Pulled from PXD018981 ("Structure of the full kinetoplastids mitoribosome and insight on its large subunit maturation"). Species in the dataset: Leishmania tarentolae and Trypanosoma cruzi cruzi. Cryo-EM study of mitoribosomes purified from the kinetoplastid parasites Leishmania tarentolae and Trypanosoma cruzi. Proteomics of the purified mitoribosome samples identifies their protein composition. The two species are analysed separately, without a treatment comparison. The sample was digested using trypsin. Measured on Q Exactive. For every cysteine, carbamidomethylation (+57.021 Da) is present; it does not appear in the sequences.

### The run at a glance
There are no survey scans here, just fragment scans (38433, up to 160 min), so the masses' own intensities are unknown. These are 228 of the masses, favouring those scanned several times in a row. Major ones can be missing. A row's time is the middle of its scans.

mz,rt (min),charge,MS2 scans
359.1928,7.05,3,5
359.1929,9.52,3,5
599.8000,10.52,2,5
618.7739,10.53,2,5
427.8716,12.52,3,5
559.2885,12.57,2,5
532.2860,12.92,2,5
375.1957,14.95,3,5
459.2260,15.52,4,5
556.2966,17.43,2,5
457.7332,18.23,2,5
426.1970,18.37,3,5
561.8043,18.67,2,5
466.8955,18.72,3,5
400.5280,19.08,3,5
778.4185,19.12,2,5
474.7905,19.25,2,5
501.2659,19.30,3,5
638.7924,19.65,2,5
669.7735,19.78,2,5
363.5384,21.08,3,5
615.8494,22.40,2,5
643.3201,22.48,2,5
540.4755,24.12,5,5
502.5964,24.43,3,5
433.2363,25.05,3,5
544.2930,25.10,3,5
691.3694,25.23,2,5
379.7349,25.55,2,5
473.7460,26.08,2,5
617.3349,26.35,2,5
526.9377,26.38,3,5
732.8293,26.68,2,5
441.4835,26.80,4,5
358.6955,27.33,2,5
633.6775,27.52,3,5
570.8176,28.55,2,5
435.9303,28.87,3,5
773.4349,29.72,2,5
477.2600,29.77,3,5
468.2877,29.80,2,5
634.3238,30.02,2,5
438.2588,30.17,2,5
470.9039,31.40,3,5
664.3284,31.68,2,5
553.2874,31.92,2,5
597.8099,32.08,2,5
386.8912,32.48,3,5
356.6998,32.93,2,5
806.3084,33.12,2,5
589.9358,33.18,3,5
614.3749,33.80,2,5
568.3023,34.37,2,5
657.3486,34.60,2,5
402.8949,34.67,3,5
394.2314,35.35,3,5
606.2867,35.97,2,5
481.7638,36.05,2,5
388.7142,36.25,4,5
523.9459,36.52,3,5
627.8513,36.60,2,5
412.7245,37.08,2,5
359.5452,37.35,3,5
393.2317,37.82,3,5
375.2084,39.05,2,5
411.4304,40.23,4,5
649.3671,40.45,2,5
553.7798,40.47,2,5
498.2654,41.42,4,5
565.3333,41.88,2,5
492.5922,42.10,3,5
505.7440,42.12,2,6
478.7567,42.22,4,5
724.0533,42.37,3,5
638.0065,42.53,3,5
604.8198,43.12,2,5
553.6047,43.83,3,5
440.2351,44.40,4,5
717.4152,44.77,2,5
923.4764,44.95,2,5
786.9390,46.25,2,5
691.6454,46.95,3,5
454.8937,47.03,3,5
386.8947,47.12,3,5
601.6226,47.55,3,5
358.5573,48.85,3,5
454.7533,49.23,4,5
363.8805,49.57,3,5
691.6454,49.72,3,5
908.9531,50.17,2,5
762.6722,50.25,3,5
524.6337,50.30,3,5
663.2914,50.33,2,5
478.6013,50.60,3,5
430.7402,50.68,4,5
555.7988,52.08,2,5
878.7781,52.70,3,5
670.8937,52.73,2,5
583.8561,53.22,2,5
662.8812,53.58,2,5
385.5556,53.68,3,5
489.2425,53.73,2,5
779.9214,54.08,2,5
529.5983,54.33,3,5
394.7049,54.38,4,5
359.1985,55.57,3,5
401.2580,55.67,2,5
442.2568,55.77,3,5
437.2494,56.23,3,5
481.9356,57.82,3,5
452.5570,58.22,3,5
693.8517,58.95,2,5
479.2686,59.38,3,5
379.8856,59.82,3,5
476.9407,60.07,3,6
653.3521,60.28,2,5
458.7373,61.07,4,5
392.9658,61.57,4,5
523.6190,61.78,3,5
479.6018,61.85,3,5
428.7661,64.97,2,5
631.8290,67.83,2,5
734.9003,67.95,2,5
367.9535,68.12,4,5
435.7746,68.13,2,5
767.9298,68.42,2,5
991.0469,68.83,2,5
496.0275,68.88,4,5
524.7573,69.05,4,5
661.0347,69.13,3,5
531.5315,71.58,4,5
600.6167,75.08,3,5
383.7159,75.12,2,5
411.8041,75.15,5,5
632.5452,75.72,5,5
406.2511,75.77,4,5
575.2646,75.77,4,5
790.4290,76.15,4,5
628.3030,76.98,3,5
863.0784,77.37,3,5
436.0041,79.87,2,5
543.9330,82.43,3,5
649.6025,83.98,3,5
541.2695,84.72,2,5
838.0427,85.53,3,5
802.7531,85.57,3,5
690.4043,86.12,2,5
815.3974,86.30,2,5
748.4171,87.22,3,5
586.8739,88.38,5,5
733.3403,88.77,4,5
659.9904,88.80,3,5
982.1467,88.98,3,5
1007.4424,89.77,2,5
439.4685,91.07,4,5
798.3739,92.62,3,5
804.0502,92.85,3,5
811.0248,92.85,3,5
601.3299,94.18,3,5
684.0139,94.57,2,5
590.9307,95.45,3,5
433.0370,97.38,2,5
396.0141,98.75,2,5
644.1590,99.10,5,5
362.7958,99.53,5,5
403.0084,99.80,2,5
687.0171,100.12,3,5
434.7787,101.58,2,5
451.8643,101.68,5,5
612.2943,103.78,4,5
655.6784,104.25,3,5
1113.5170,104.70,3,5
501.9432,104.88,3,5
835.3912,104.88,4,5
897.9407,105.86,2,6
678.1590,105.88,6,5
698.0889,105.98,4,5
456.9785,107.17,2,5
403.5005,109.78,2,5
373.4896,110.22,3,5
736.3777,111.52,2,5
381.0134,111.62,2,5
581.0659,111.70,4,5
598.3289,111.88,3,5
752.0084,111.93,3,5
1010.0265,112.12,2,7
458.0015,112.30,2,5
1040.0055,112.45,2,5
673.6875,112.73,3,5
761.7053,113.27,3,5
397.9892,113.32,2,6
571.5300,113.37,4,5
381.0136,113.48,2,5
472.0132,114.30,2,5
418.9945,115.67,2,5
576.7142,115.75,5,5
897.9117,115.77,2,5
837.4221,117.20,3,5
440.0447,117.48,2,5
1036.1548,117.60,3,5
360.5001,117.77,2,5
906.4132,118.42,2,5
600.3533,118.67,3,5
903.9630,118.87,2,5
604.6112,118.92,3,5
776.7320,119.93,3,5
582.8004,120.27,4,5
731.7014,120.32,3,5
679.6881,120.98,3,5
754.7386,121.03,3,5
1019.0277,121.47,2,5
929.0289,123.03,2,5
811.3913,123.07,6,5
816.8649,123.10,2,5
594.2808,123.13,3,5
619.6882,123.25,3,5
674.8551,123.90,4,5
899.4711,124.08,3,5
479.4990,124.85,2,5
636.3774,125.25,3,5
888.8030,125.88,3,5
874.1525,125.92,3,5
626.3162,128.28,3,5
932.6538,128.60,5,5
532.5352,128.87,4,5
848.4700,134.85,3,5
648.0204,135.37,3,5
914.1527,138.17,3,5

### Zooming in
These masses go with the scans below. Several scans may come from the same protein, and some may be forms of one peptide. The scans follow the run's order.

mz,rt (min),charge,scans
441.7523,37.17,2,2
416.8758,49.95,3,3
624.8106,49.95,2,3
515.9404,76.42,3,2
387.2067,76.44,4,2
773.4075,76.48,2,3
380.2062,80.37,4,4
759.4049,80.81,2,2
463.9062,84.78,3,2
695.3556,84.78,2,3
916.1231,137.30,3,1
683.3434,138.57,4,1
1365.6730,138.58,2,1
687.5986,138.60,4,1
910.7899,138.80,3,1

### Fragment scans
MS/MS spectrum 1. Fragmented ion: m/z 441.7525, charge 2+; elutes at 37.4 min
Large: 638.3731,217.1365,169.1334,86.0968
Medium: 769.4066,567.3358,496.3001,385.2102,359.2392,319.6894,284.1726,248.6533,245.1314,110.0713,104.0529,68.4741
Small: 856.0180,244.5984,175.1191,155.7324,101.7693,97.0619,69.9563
Annotated peaks:
86.0968 → immonium L/I
104.0529 → immonium M
110.0713 → immonium H
175.1191 → y1
217.1365 → a2
245.1314 → b2
248.6533 → y4(2+)
284.1726 → y5(2+)
319.6894 → y6(2+)
359.2392 → y3
385.2102 → y7(2+)
496.3001 → y4
567.3358 → y5
638.3731 → y6
769.4066 → y7
Best candidate: IMAAHALR (near certain, 99%)

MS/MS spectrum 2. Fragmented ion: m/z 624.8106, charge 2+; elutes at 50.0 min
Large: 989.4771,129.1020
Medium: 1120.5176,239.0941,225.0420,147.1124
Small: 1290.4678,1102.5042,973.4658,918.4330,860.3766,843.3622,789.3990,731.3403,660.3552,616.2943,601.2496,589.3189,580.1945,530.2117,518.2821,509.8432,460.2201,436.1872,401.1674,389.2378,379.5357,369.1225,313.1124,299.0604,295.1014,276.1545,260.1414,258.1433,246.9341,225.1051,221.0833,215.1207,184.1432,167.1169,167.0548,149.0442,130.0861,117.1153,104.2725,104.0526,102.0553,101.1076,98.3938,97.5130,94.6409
Annotated peaks:
101.1076 → a1
102.0553 → immonium E
104.0526 → immonium M
129.1020 → y1-H2O
130.0861 → y1-NH3
147.1124 → y1
258.1433 → y2-H2O
260.1414 → b2
276.1545 → y2
389.2378 → y3
401.1674 → int(AEEA)
460.2201 → b4
518.2821 → y4
589.3189 → y5
616.2943 → p-NH3(2+)
660.3552 → y6
731.3403 → b7
789.3990 → y7
843.3622 → b8-NH3
860.3766 → b8
918.4330 → y8
973.4658 → b9
989.4771 → y9
1102.5042 → b10
1120.5176 → y10
Best candidate: KMAEEAAELEK (near certain, 99%)

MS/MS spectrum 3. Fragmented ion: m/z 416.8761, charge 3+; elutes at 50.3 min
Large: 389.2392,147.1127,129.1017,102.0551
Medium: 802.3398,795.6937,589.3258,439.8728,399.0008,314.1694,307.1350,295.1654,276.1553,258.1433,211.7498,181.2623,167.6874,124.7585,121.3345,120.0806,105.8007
The same neutral mass as scan 2, in a different charge state and at about the same time. The peaks in common include that scan's y1, y2 and y3.
Annotated peaks:
102.0551 → immonium E
129.1017 → y1-H2O
147.1127 → y1
258.1433 → y2-H2O
276.1553 → y2
295.1654 → y5(2+)
314.1694 → int(AEL)
389.2392 → y3
Best candidate: KMAEEAAELEK (very likely, 90%)

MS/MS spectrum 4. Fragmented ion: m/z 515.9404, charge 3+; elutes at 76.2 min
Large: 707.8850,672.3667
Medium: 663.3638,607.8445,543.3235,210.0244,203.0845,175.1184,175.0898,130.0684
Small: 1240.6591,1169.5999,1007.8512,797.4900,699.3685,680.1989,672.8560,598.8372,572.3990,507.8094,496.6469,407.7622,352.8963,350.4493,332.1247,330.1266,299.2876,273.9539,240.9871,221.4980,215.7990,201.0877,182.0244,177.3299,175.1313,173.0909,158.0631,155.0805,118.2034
Annotated peaks:
173.0909 → int(AE-CO)
175.0898 → a2
175.1184 → y1
201.0877 → int(AE)
203.0845 → b2
330.1266 → int(AEE)
332.1247 → b3
407.7622 → y6(2+)
507.8094 → y8(2+)
543.3235 → y9(2+)
572.3990 → y4
598.8372 → y10-H2O(2+)
607.8445 → y10(2+)
663.3638 → y11-H2O(2+)
672.3667 → y11(2+)
699.3685 → y12-NH3(2+)
707.8850 → y12(2+)
797.4900 → y6-NH3
Best candidate: MAEEAAELEKLRR (near certain, 99%)

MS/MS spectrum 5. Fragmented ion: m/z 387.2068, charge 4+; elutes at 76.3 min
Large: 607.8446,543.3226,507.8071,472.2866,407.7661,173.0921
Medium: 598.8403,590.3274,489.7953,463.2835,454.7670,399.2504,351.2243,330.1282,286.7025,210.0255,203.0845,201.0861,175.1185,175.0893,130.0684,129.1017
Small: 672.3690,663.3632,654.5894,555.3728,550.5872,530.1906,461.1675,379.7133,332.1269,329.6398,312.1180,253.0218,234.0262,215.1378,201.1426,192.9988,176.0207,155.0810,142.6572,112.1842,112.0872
The same neutral mass as scan 4, in a different charge state and at about the same time. Recurring here: that scan's b2, b3, y1, y6(2+), y8(2+), y9(2+), y10(2+) and y11(2+).
Annotated peaks:
112.0872 → immonium R-NH3
173.0921 → int(AE-CO)
175.0893 → a2
175.1185 → y1
201.0861 → int(AE)
203.0845 → b2
286.7025 → y4(2+)
312.1180 → int(AEE-H2O)
330.1282 → int(AEE)
332.1269 → b3
351.2243 → y5(2+)
399.2504 → y6-NH3(2+)
407.7661 → y6(2+)
461.1675 → b4
463.2835 → y7-H2O(2+)
472.2866 → y7(2+)
507.8071 → y8(2+)
543.3226 → y9(2+)
555.3728 → y4-NH3
598.8403 → y10-H2O(2+)
607.8446 → y10(2+)
663.3632 → y11-H2O(2+)
672.3690 → y11(2+)
Best candidate: MAEEAAELEKLRR (near certain, 99%)

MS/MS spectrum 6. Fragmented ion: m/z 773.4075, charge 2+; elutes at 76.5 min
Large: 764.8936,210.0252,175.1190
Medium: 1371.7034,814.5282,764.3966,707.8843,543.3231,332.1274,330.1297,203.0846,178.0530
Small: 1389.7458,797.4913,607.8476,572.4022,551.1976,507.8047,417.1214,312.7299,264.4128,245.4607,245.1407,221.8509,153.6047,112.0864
Same neutral mass as scan 4, at another charge and at about the same time. The peaks in common include scan 4's b2, b3, y1, y4, y8(2+), y9(2+), y10(2+) and y12(2+).
Annotated peaks:
112.0864 → immonium R-NH3
175.1190 → y1
203.0846 → b2
330.1297 → int(AEE)
332.1274 → b3
507.8047 → y8(2+)
543.3231 → y9(2+)
572.4022 → y4
607.8476 → y10(2+)
707.8843 → y12(2+)
764.3966 → p-H2O(2+)
764.8936 → p-NH3(2+)
797.4913 → y6-NH3
814.5282 → y6
1371.7034 → b12
Best candidate: MAEEAAELEKLRR (near certain, 99%)

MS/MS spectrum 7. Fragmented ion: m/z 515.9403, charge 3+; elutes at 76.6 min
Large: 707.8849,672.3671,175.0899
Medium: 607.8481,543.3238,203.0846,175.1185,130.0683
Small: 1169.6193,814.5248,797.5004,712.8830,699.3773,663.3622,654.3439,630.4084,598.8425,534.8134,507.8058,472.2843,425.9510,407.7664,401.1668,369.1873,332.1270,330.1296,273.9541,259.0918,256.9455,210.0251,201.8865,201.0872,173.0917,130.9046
Same precursor as scan 4 and at about the same time. Shared peaks include scan 4's b3, y1, y6(2+), y8(2+), y9(2+), y10(2+), y11(2+) and y12(2+).
Annotated peaks:
173.0917 → int(AE-CO)
175.0899 → a2
175.1185 → y1
201.0872 → int(AE)
203.0846 → b2
259.0918 → int(EE)
330.1296 → int(AEE)
332.1270 → b3
401.1668 → int(AEEA)
407.7664 → y6(2+)
472.2843 → y7(2+)
507.8058 → y8(2+)
534.8134 → y9-NH3(2+)
543.3238 → y9(2+)
598.8425 → y10-H2O(2+)
607.8481 → y10(2+)
663.3622 → y11-H2O(2+)
672.3671 → y11(2+)
699.3773 → y12-NH3(2+)
707.8849 → y12(2+)
797.5004 → y6-NH3
814.5248 → y6
Best candidate: MAEEAAELEKLRR (near certain, 99%)

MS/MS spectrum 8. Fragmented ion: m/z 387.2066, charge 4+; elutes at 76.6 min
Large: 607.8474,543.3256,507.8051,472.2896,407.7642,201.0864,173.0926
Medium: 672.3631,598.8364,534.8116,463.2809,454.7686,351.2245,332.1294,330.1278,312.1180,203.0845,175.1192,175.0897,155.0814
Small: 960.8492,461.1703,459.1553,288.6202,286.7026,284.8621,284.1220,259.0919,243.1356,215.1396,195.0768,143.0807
The same precursor as scan 5 and at about the same time. The peaks in common include that scan's y4(2+), y5(2+), y6(2+), y7(2+), y8(2+), y9(2+), y10(2+) and y11(2+).
Annotated peaks:
143.0807 → int(AA)
173.0926 → int(AE-CO)
175.0897 → a2
175.1192 → y1
201.0864 → int(AE)
203.0845 → b2
215.1396 → int(EL-CO)
243.1356 → int(EL)
259.0919 → int(EE)
286.7026 → y4(2+)
312.1180 → int(AEE-H2O)
330.1278 → int(AEE)
332.1294 → b3
351.2245 → y5(2+)
407.7642 → y6(2+)
461.1703 → b4
463.2809 → y7-H2O(2+)
472.2896 → y7(2+)
507.8051 → y8(2+)
534.8116 → y9-NH3(2+)
543.3256 → y9(2+)
598.8364 → y10-H2O(2+)
607.8474 → y10(2+)
672.3631 → y11(2+)
Best candidate: MAEEAAELEKLRR (near certain, 99%)

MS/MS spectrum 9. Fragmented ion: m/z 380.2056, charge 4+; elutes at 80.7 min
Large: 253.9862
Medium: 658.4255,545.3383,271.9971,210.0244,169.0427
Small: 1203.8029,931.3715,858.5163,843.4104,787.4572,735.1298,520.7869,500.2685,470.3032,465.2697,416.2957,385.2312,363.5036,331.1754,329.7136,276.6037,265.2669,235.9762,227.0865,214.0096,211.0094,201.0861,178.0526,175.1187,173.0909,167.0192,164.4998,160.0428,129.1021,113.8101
Against scan 2, this peptide measures about 269.19 Da heavier. Shifted by that mass: that scan's y1 to 416.2957 (y3 here), y2 to 545.3383 (y4 here), y3 to 658.4255 (y5 here), y4 to 787.4572 (y6 here), y5 to 858.5163 (y7 here).
Annotated peaks:
175.1187 → y1
329.7136 → y5(2+)
331.1754 → b3
385.2312 → y6-H2O(2+)
416.2957 → y3
465.2697 → y8(2+)
500.2685 → int(ELEK)
520.7869 → y9-H2O(2+)
545.3383 → y4
658.4255 → y5
787.4572 → y6
858.5163 → y7
Best candidate: KMAEEAAELEKLR (near certain, 99%)

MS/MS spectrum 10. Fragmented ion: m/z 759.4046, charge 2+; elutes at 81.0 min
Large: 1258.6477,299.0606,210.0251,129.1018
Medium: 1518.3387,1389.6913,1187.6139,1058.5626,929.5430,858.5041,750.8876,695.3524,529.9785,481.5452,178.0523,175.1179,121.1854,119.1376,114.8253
Relative to scan 2, this peptide measures about 269.19 Da heavier. Moved by the same mass: that scan's y5 to 858.5041 (y7 here), y6 to 929.5430 (y8 here), y8 to 1187.6139 (y10 here), y9 to 1258.6477 (y11 here), y10 to 1389.6913 (y12 here).
Annotated peaks:
175.1179 → y1
695.3524 → y12(2+)
750.8876 → p-NH3(2+)
858.5041 → y7
929.5430 → y8
1058.5626 → y9
1187.6139 → y10
1258.6477 → y11
1389.6913 → y12
Best candidate: KMAEEAAELEKLR (near certain, 99%)

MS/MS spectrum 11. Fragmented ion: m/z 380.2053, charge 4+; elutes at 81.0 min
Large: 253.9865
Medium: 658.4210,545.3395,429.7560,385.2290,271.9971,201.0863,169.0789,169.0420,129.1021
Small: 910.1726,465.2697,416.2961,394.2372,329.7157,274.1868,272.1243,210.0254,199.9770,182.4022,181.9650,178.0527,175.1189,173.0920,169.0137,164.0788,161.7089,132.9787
Same precursor as scan 9 and at about the same time. Recurring here: scan 9's y1, y3, y4, y5, y5(2+) and y8(2+).
Annotated peaks:
175.1189 → y1
272.1243 → int(EAA)
329.7157 → y5(2+)
385.2290 → y6-H2O(2+)
394.2372 → y6(2+)
416.2961 → y3
429.7560 → y7(2+)
465.2697 → y8(2+)
545.3395 → y4
658.4210 → y5
Best candidate: KMAEEAAELEKLR (near certain, 99%)

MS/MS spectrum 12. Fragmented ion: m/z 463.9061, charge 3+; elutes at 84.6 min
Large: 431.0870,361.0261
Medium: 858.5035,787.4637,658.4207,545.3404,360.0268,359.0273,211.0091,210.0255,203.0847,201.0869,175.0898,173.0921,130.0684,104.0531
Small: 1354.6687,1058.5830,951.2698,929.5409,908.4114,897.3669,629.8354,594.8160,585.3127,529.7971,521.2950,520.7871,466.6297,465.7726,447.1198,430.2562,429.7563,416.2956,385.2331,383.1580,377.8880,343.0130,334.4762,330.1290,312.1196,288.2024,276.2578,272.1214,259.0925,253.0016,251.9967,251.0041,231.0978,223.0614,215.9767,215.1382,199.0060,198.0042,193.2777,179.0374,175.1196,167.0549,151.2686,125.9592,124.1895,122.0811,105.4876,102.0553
Relative to scan 11, this peptide measures about 128.10 Da lighter. Shared peaks include scan 11's y1, y3, y4, y5 and y7(2+).
Annotated peaks:
102.0553 → immonium E
104.0531 → immonium M
175.0898 → a2
175.1196 → y1
203.0847 → b2
272.1214 → int(EAA)
288.2024 → y2
312.1196 → int(AEE-H2O)
330.1290 → int(AEE)
385.2331 → y6-H2O(2+)
416.2956 → y3
429.7563 → y7(2+)
430.2562 → y7(2+) 13C
520.7871 → y9-H2O(2+)
529.7971 → y9(2+)
545.3404 → y4
585.3127 → y10-H2O(2+)
629.8354 → y11(2+)
658.4207 → y5
787.4637 → y6
858.5035 → y7
929.5409 → y8
1058.5830 → y9
Best candidate: MAEEAAELEKLR (near certain, 99%)

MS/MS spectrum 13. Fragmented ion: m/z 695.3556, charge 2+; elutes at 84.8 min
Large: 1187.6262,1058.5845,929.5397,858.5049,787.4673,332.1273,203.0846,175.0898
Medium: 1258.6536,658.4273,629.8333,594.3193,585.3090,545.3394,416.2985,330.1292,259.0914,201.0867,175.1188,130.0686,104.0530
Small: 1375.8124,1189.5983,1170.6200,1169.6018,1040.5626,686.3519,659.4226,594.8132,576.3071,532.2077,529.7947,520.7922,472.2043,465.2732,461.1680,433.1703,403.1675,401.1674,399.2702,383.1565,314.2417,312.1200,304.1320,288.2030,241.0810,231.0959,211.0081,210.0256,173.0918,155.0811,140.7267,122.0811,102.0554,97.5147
Same neutral mass as scan 12, at another charge and at about the same time. Recurring here: that scan's y4, y5, y6, y7, y8, y9, y9(2+) and y11(2+).
Annotated peaks:
102.0554 → immonium E
104.0530 → immonium M
173.0918 → int(AE-CO)
175.0898 → a2
175.1188 → y1
201.0867 → int(AE)
203.0846 → b2
231.0959 → int(EE-CO)
241.0810 → int(EE-H2O)
259.0914 → int(EE)
288.2030 → y2
304.1320 → a3
312.1200 → int(AEE-H2O)
330.1292 → int(AEE)
332.1273 → b3
399.2702 → y3-NH3
401.1674 → int(AEEA)
416.2985 → y3
461.1680 → b4
465.2732 → y8(2+)
520.7922 → y9-H2O(2+)
529.7947 → y9(2+)
532.2077 → b5
545.3394 → y4
585.3090 → y10-H2O(2+)
594.3193 → y10(2+)
629.8333 → y11(2+)
658.4273 → y5
686.3519 → p-H2O(2+)
787.4673 → y6
858.5049 → y7
929.5397 → y8
1058.5845 → y9
1187.6262 → y10
1258.6536 → y11
Best candidate: MAEEAAELEKLR (near certain, 99%)

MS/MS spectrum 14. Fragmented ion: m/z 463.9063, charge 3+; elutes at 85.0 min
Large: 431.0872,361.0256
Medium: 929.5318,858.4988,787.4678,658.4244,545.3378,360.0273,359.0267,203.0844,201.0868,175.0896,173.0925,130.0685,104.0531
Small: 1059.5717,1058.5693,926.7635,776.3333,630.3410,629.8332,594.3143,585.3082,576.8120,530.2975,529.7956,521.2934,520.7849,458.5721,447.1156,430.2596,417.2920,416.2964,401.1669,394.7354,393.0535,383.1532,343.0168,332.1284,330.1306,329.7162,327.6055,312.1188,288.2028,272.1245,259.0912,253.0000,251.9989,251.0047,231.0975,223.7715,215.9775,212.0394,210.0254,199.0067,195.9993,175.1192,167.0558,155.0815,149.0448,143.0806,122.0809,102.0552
The same neutral mass as scan 13, at another charge and at about the same time. Shared peaks include that scan's y5, y6, y7, y8, y9, y9(2+), y10(2+) and y11(2+).
Annotated peaks:
102.0552 → immonium E
104.0531 → immonium M
175.0896 → a2
175.1192 → y1
203.0844 → b2
272.1245 → int(EAA)
288.2028 → y2
312.1188 → int(AEE-H2O)
329.7162 → y5(2+)
330.1306 → int(AEE)
332.1284 → b3
401.1669 → int(AEEA)
416.2964 → y3
520.7849 → y9-H2O(2+)
529.7956 → y9(2+)
530.2975 → y9(2+) 13C
545.3378 → y4
585.3082 → y10-H2O(2+)
594.3143 → y10(2+)
629.8332 → y11(2+)
658.4244 → y5
787.4678 → y6
858.4988 → y7
929.5318 → y8
1058.5693 → y9
1059.5717 → y9 13C
Best candidate: MAEEAAELEKLR (near certain, 99%)

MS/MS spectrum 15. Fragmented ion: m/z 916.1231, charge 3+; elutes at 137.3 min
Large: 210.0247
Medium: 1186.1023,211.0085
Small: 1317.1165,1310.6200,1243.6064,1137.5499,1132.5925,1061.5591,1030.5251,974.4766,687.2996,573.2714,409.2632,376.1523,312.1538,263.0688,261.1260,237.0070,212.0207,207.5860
Annotated peaks:
261.1260 → b2
312.1538 → b3-CH4SO
376.1523 → b3
687.2996 → b6
1030.5251 → y18(2+)
1061.5591 → y9
1132.5925 → y10
1186.1023 → y21(2+)
1243.6064 → y22(2+)
1317.1165 → y23(2+)
Best candidate: IM(+15.99)DPDVISVDHYNVAQDVVQMLTK (very likely, 90%)

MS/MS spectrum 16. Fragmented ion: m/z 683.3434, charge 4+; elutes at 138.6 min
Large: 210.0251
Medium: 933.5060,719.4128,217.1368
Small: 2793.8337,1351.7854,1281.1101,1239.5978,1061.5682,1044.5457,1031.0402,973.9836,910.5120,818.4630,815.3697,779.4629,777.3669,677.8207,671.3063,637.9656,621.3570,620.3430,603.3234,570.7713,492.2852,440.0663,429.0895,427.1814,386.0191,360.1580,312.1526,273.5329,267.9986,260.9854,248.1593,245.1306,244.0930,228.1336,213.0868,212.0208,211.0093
Against scan 15, this peptide measures about 16.00 Da lighter. Recurring here: scan 15's y9. Moved by the same mass: scan 15's b2 to 245.1306, b3 to 360.1580, b6 to 671.3063.
Annotated peaks:
217.1368 → a2
245.1306 → b2
248.1593 → y2
312.1526 → int(PDV)
360.1580 → b3
427.1814 → int(DPDV)
492.2852 → y4
620.3430 → y5
671.3063 → b6
719.4128 → y6
933.5060 → y8
973.9836 → y17(2+)
1044.5457 → y9-NH3
1061.5682 → y9
Best candidate: IMDPDVISVDHYNVAQDVVQMLTK (very likely, 90%)

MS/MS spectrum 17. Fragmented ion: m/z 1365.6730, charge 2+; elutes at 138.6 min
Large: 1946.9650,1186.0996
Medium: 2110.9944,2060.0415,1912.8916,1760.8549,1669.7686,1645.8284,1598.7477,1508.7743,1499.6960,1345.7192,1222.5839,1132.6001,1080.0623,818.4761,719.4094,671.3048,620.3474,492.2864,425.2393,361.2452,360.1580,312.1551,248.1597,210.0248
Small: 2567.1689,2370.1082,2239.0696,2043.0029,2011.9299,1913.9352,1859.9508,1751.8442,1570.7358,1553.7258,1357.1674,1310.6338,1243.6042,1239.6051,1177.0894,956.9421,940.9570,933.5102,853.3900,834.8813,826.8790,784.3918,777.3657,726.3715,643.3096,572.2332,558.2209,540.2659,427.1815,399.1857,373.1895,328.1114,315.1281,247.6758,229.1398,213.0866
The same neutral mass as scan 16, in a different charge state and at about the same time. Recurring here: that scan's b3, b6, y2, y4, y5, y6 and y8.
Annotated peaks:
213.0866 → int(DP)
248.1597 → y2
312.1551 → int(PDV)
315.1281 → int(AQD)
328.1114 → int(DPD)
360.1580 → b3
361.2452 → y3
373.1895 → int(QML)
425.2393 → int(PDVI)
427.1815 → int(DPDV)
492.2864 → y4
572.2332 → b5
620.3474 → y5
643.3096 → a6
671.3048 → b6
719.4094 → y6
784.3918 → b7
818.4761 → y7
826.8790 → b15-NH3(2+)
933.5102 → y8
956.9421 → b17(2+)
1080.0623 → y19(2+)
1132.6001 → y10
1177.0894 → y21-H2O(2+)
1186.0996 → y21(2+)
1222.5839 → b11
1243.6042 → y22(2+)
1345.7192 → y12
1357.1674 → p-NH3(2+)
1499.6960 → b13
1508.7743 → y13
1598.7477 → b14
1645.8284 → y14
1669.7686 → b15
1760.8549 → y15
1859.9508 → y16
1912.8916 → b17
1946.9650 → y17
2011.9299 → b18
2043.0029 → y18-NH3
2060.0415 → y18
2110.9944 → b19
2239.0696 → b20
2370.1082 → b21
2567.1689 → b23-NH3
Best candidate: IMDPDVISVDHYNVAQDVVQMLTK (near certain, 99%)

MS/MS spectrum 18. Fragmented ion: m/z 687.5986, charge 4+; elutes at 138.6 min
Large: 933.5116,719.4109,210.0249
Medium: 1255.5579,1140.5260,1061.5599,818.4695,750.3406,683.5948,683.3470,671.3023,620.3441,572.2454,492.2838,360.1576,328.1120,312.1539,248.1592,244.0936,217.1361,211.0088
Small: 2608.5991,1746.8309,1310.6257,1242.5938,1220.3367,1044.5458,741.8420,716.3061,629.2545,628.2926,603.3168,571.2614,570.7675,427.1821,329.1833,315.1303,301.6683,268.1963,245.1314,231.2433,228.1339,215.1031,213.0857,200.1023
Annotated peaks:
200.1023 → int(AQ)
213.0857 → int(DP)
215.1031 → int(DV)
217.1361 → a2
228.1339 → int(VQ)
244.0936 → int(QD)
245.1314 → b2
248.1592 → y2
301.6683 → y5-H2O(2+)
312.1539 → int(PDV)
315.1303 → int(AQD)
328.1120 → int(DPD)
360.1576 → b3
427.1821 → int(DPDV)
492.2838 → y4
572.2454 → b5
603.3168 → y5-NH3
620.3441 → y5
671.3023 → b6
719.4109 → y6
818.4695 → y7
933.5116 → y8
1044.5458 → y9-NH3
1061.5599 → y9
1242.5938 → y22-H2O(2+)
Best candidate: IMDPDVISVDH(+15.99)YNVAQDVVQMLTK as its M+1 isotope (very likely, 90%)

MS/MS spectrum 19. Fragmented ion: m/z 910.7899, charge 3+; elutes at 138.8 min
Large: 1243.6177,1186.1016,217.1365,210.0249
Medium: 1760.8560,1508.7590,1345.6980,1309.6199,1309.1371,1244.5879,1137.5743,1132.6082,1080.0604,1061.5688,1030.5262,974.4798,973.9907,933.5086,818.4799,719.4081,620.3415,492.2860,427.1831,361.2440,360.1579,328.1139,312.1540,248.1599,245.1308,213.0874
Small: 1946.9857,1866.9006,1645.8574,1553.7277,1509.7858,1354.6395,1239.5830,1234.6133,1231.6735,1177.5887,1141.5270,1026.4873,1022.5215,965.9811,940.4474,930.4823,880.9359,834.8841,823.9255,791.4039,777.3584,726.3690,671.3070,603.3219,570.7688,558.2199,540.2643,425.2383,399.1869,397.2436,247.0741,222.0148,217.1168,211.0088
Same neutral mass as scan 16, at another charge and at about the same time. Shared peaks include that scan's b6, y2, y4, y5, y6, y8, y9 and y17(2+).
Annotated peaks:
213.0874 → int(DP)
217.1365 → a2
245.1308 → b2
247.0741 → int(MD)
248.1599 → y2
312.1540 → int(PDV)
328.1139 → int(DPD)
360.1579 → b3
361.2440 → y3
425.2383 → int(PDVI)
427.1831 → int(DPDV)
492.2860 → y4
603.3219 → y5-NH3
620.3415 → y5
671.3070 → b6
719.4081 → y6
818.4799 → y7
880.9359 → y15(2+)
930.4823 → y16(2+)
933.5086 → y8
973.9907 → y17(2+)
1030.5262 → y18(2+)
1061.5688 → y9
1080.0604 → y19(2+)
1132.6082 → y10
1137.5743 → y20(2+)
1177.5887 → y21-NH3(2+)
1186.1016 → y21(2+)
1231.6735 → y11
1234.6133 → y22-H2O(2+)
1243.6177 → y22(2+)
1309.1371 → y23(2+)
1345.6980 → y12
1508.7590 → y13
1645.8574 → y14
1760.8560 → y15
1946.9857 → y17
Best candidate: IMDPDVISVDHYNVAQDVVQMLTK (near certain, 99%)

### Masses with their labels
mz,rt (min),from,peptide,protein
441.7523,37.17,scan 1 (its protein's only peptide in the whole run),IMAAHALR,"Pseudouridylate synthase RPUSD4, mitochondrial (A0A640K7I0) (rests on one peptide)"
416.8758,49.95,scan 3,KMAEEAAELEK,ATP synthase subunit beta (A0A2V2WKF5)
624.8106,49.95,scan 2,KMAEEAAELEK,ATP synthase subunit beta (A0A2V2WKF5)
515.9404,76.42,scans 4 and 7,MAEEAAELEKLRR,ATP synthase subunit beta (A0A2V2WKF5)
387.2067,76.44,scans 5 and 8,MAEEAAELEKLRR,ATP synthase subunit beta (A0A2V2WKF5)
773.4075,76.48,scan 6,MAEEAAELEKLRR,ATP synthase subunit beta (A0A2V2WKF5)
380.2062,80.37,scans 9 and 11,KMAEEAAELEKLR,ATP synthase subunit beta (A0A2V2WKF5)
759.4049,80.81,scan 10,KMAEEAAELEKLR,ATP synthase subunit beta (A0A2V2WKF5)
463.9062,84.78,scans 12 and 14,MAEEAAELEKLR,ATP synthase subunit beta (A0A2V2WKF5)
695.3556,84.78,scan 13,MAEEAAELEKLR,ATP synthase subunit beta (A0A2V2WKF5)
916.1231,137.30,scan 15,IM(+15.99)DPDVISVDHYNVAQDVVQMLTK,ATP synthase subunit beta (A0A2V2WKF5)
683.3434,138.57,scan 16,IMDPDVISVDHYNVAQDVVQMLTK,ATP synthase subunit beta (A0A2V2WKF5)
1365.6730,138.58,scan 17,IMDPDVISVDHYNVAQDVVQMLTK,ATP synthase subunit beta (A0A2V2WKF5)
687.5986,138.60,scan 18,IMDPDVISVDH(+15.99)YNVAQDVVQMLTK as its M+1 isotope,ATP synthase subunit beta (A0A2V2WKF5)
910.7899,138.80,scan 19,IMDPDVISVDHYNVAQDVVQMLTK,ATP synthase subunit beta (A0A2V2WKF5)

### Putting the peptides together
- Scans 2, 3, 4, 5, 6, 7, 8, 9, 10, 11, 12, 13, 14, 15, 16, 17, 18 and 19: 5 peptides of ATP synthase subunit beta (C3747_137g85, A0A2V2WKF5, Trypanosoma cruzi). These scans cover residues 380-403 and 495-508 of its 518 residues.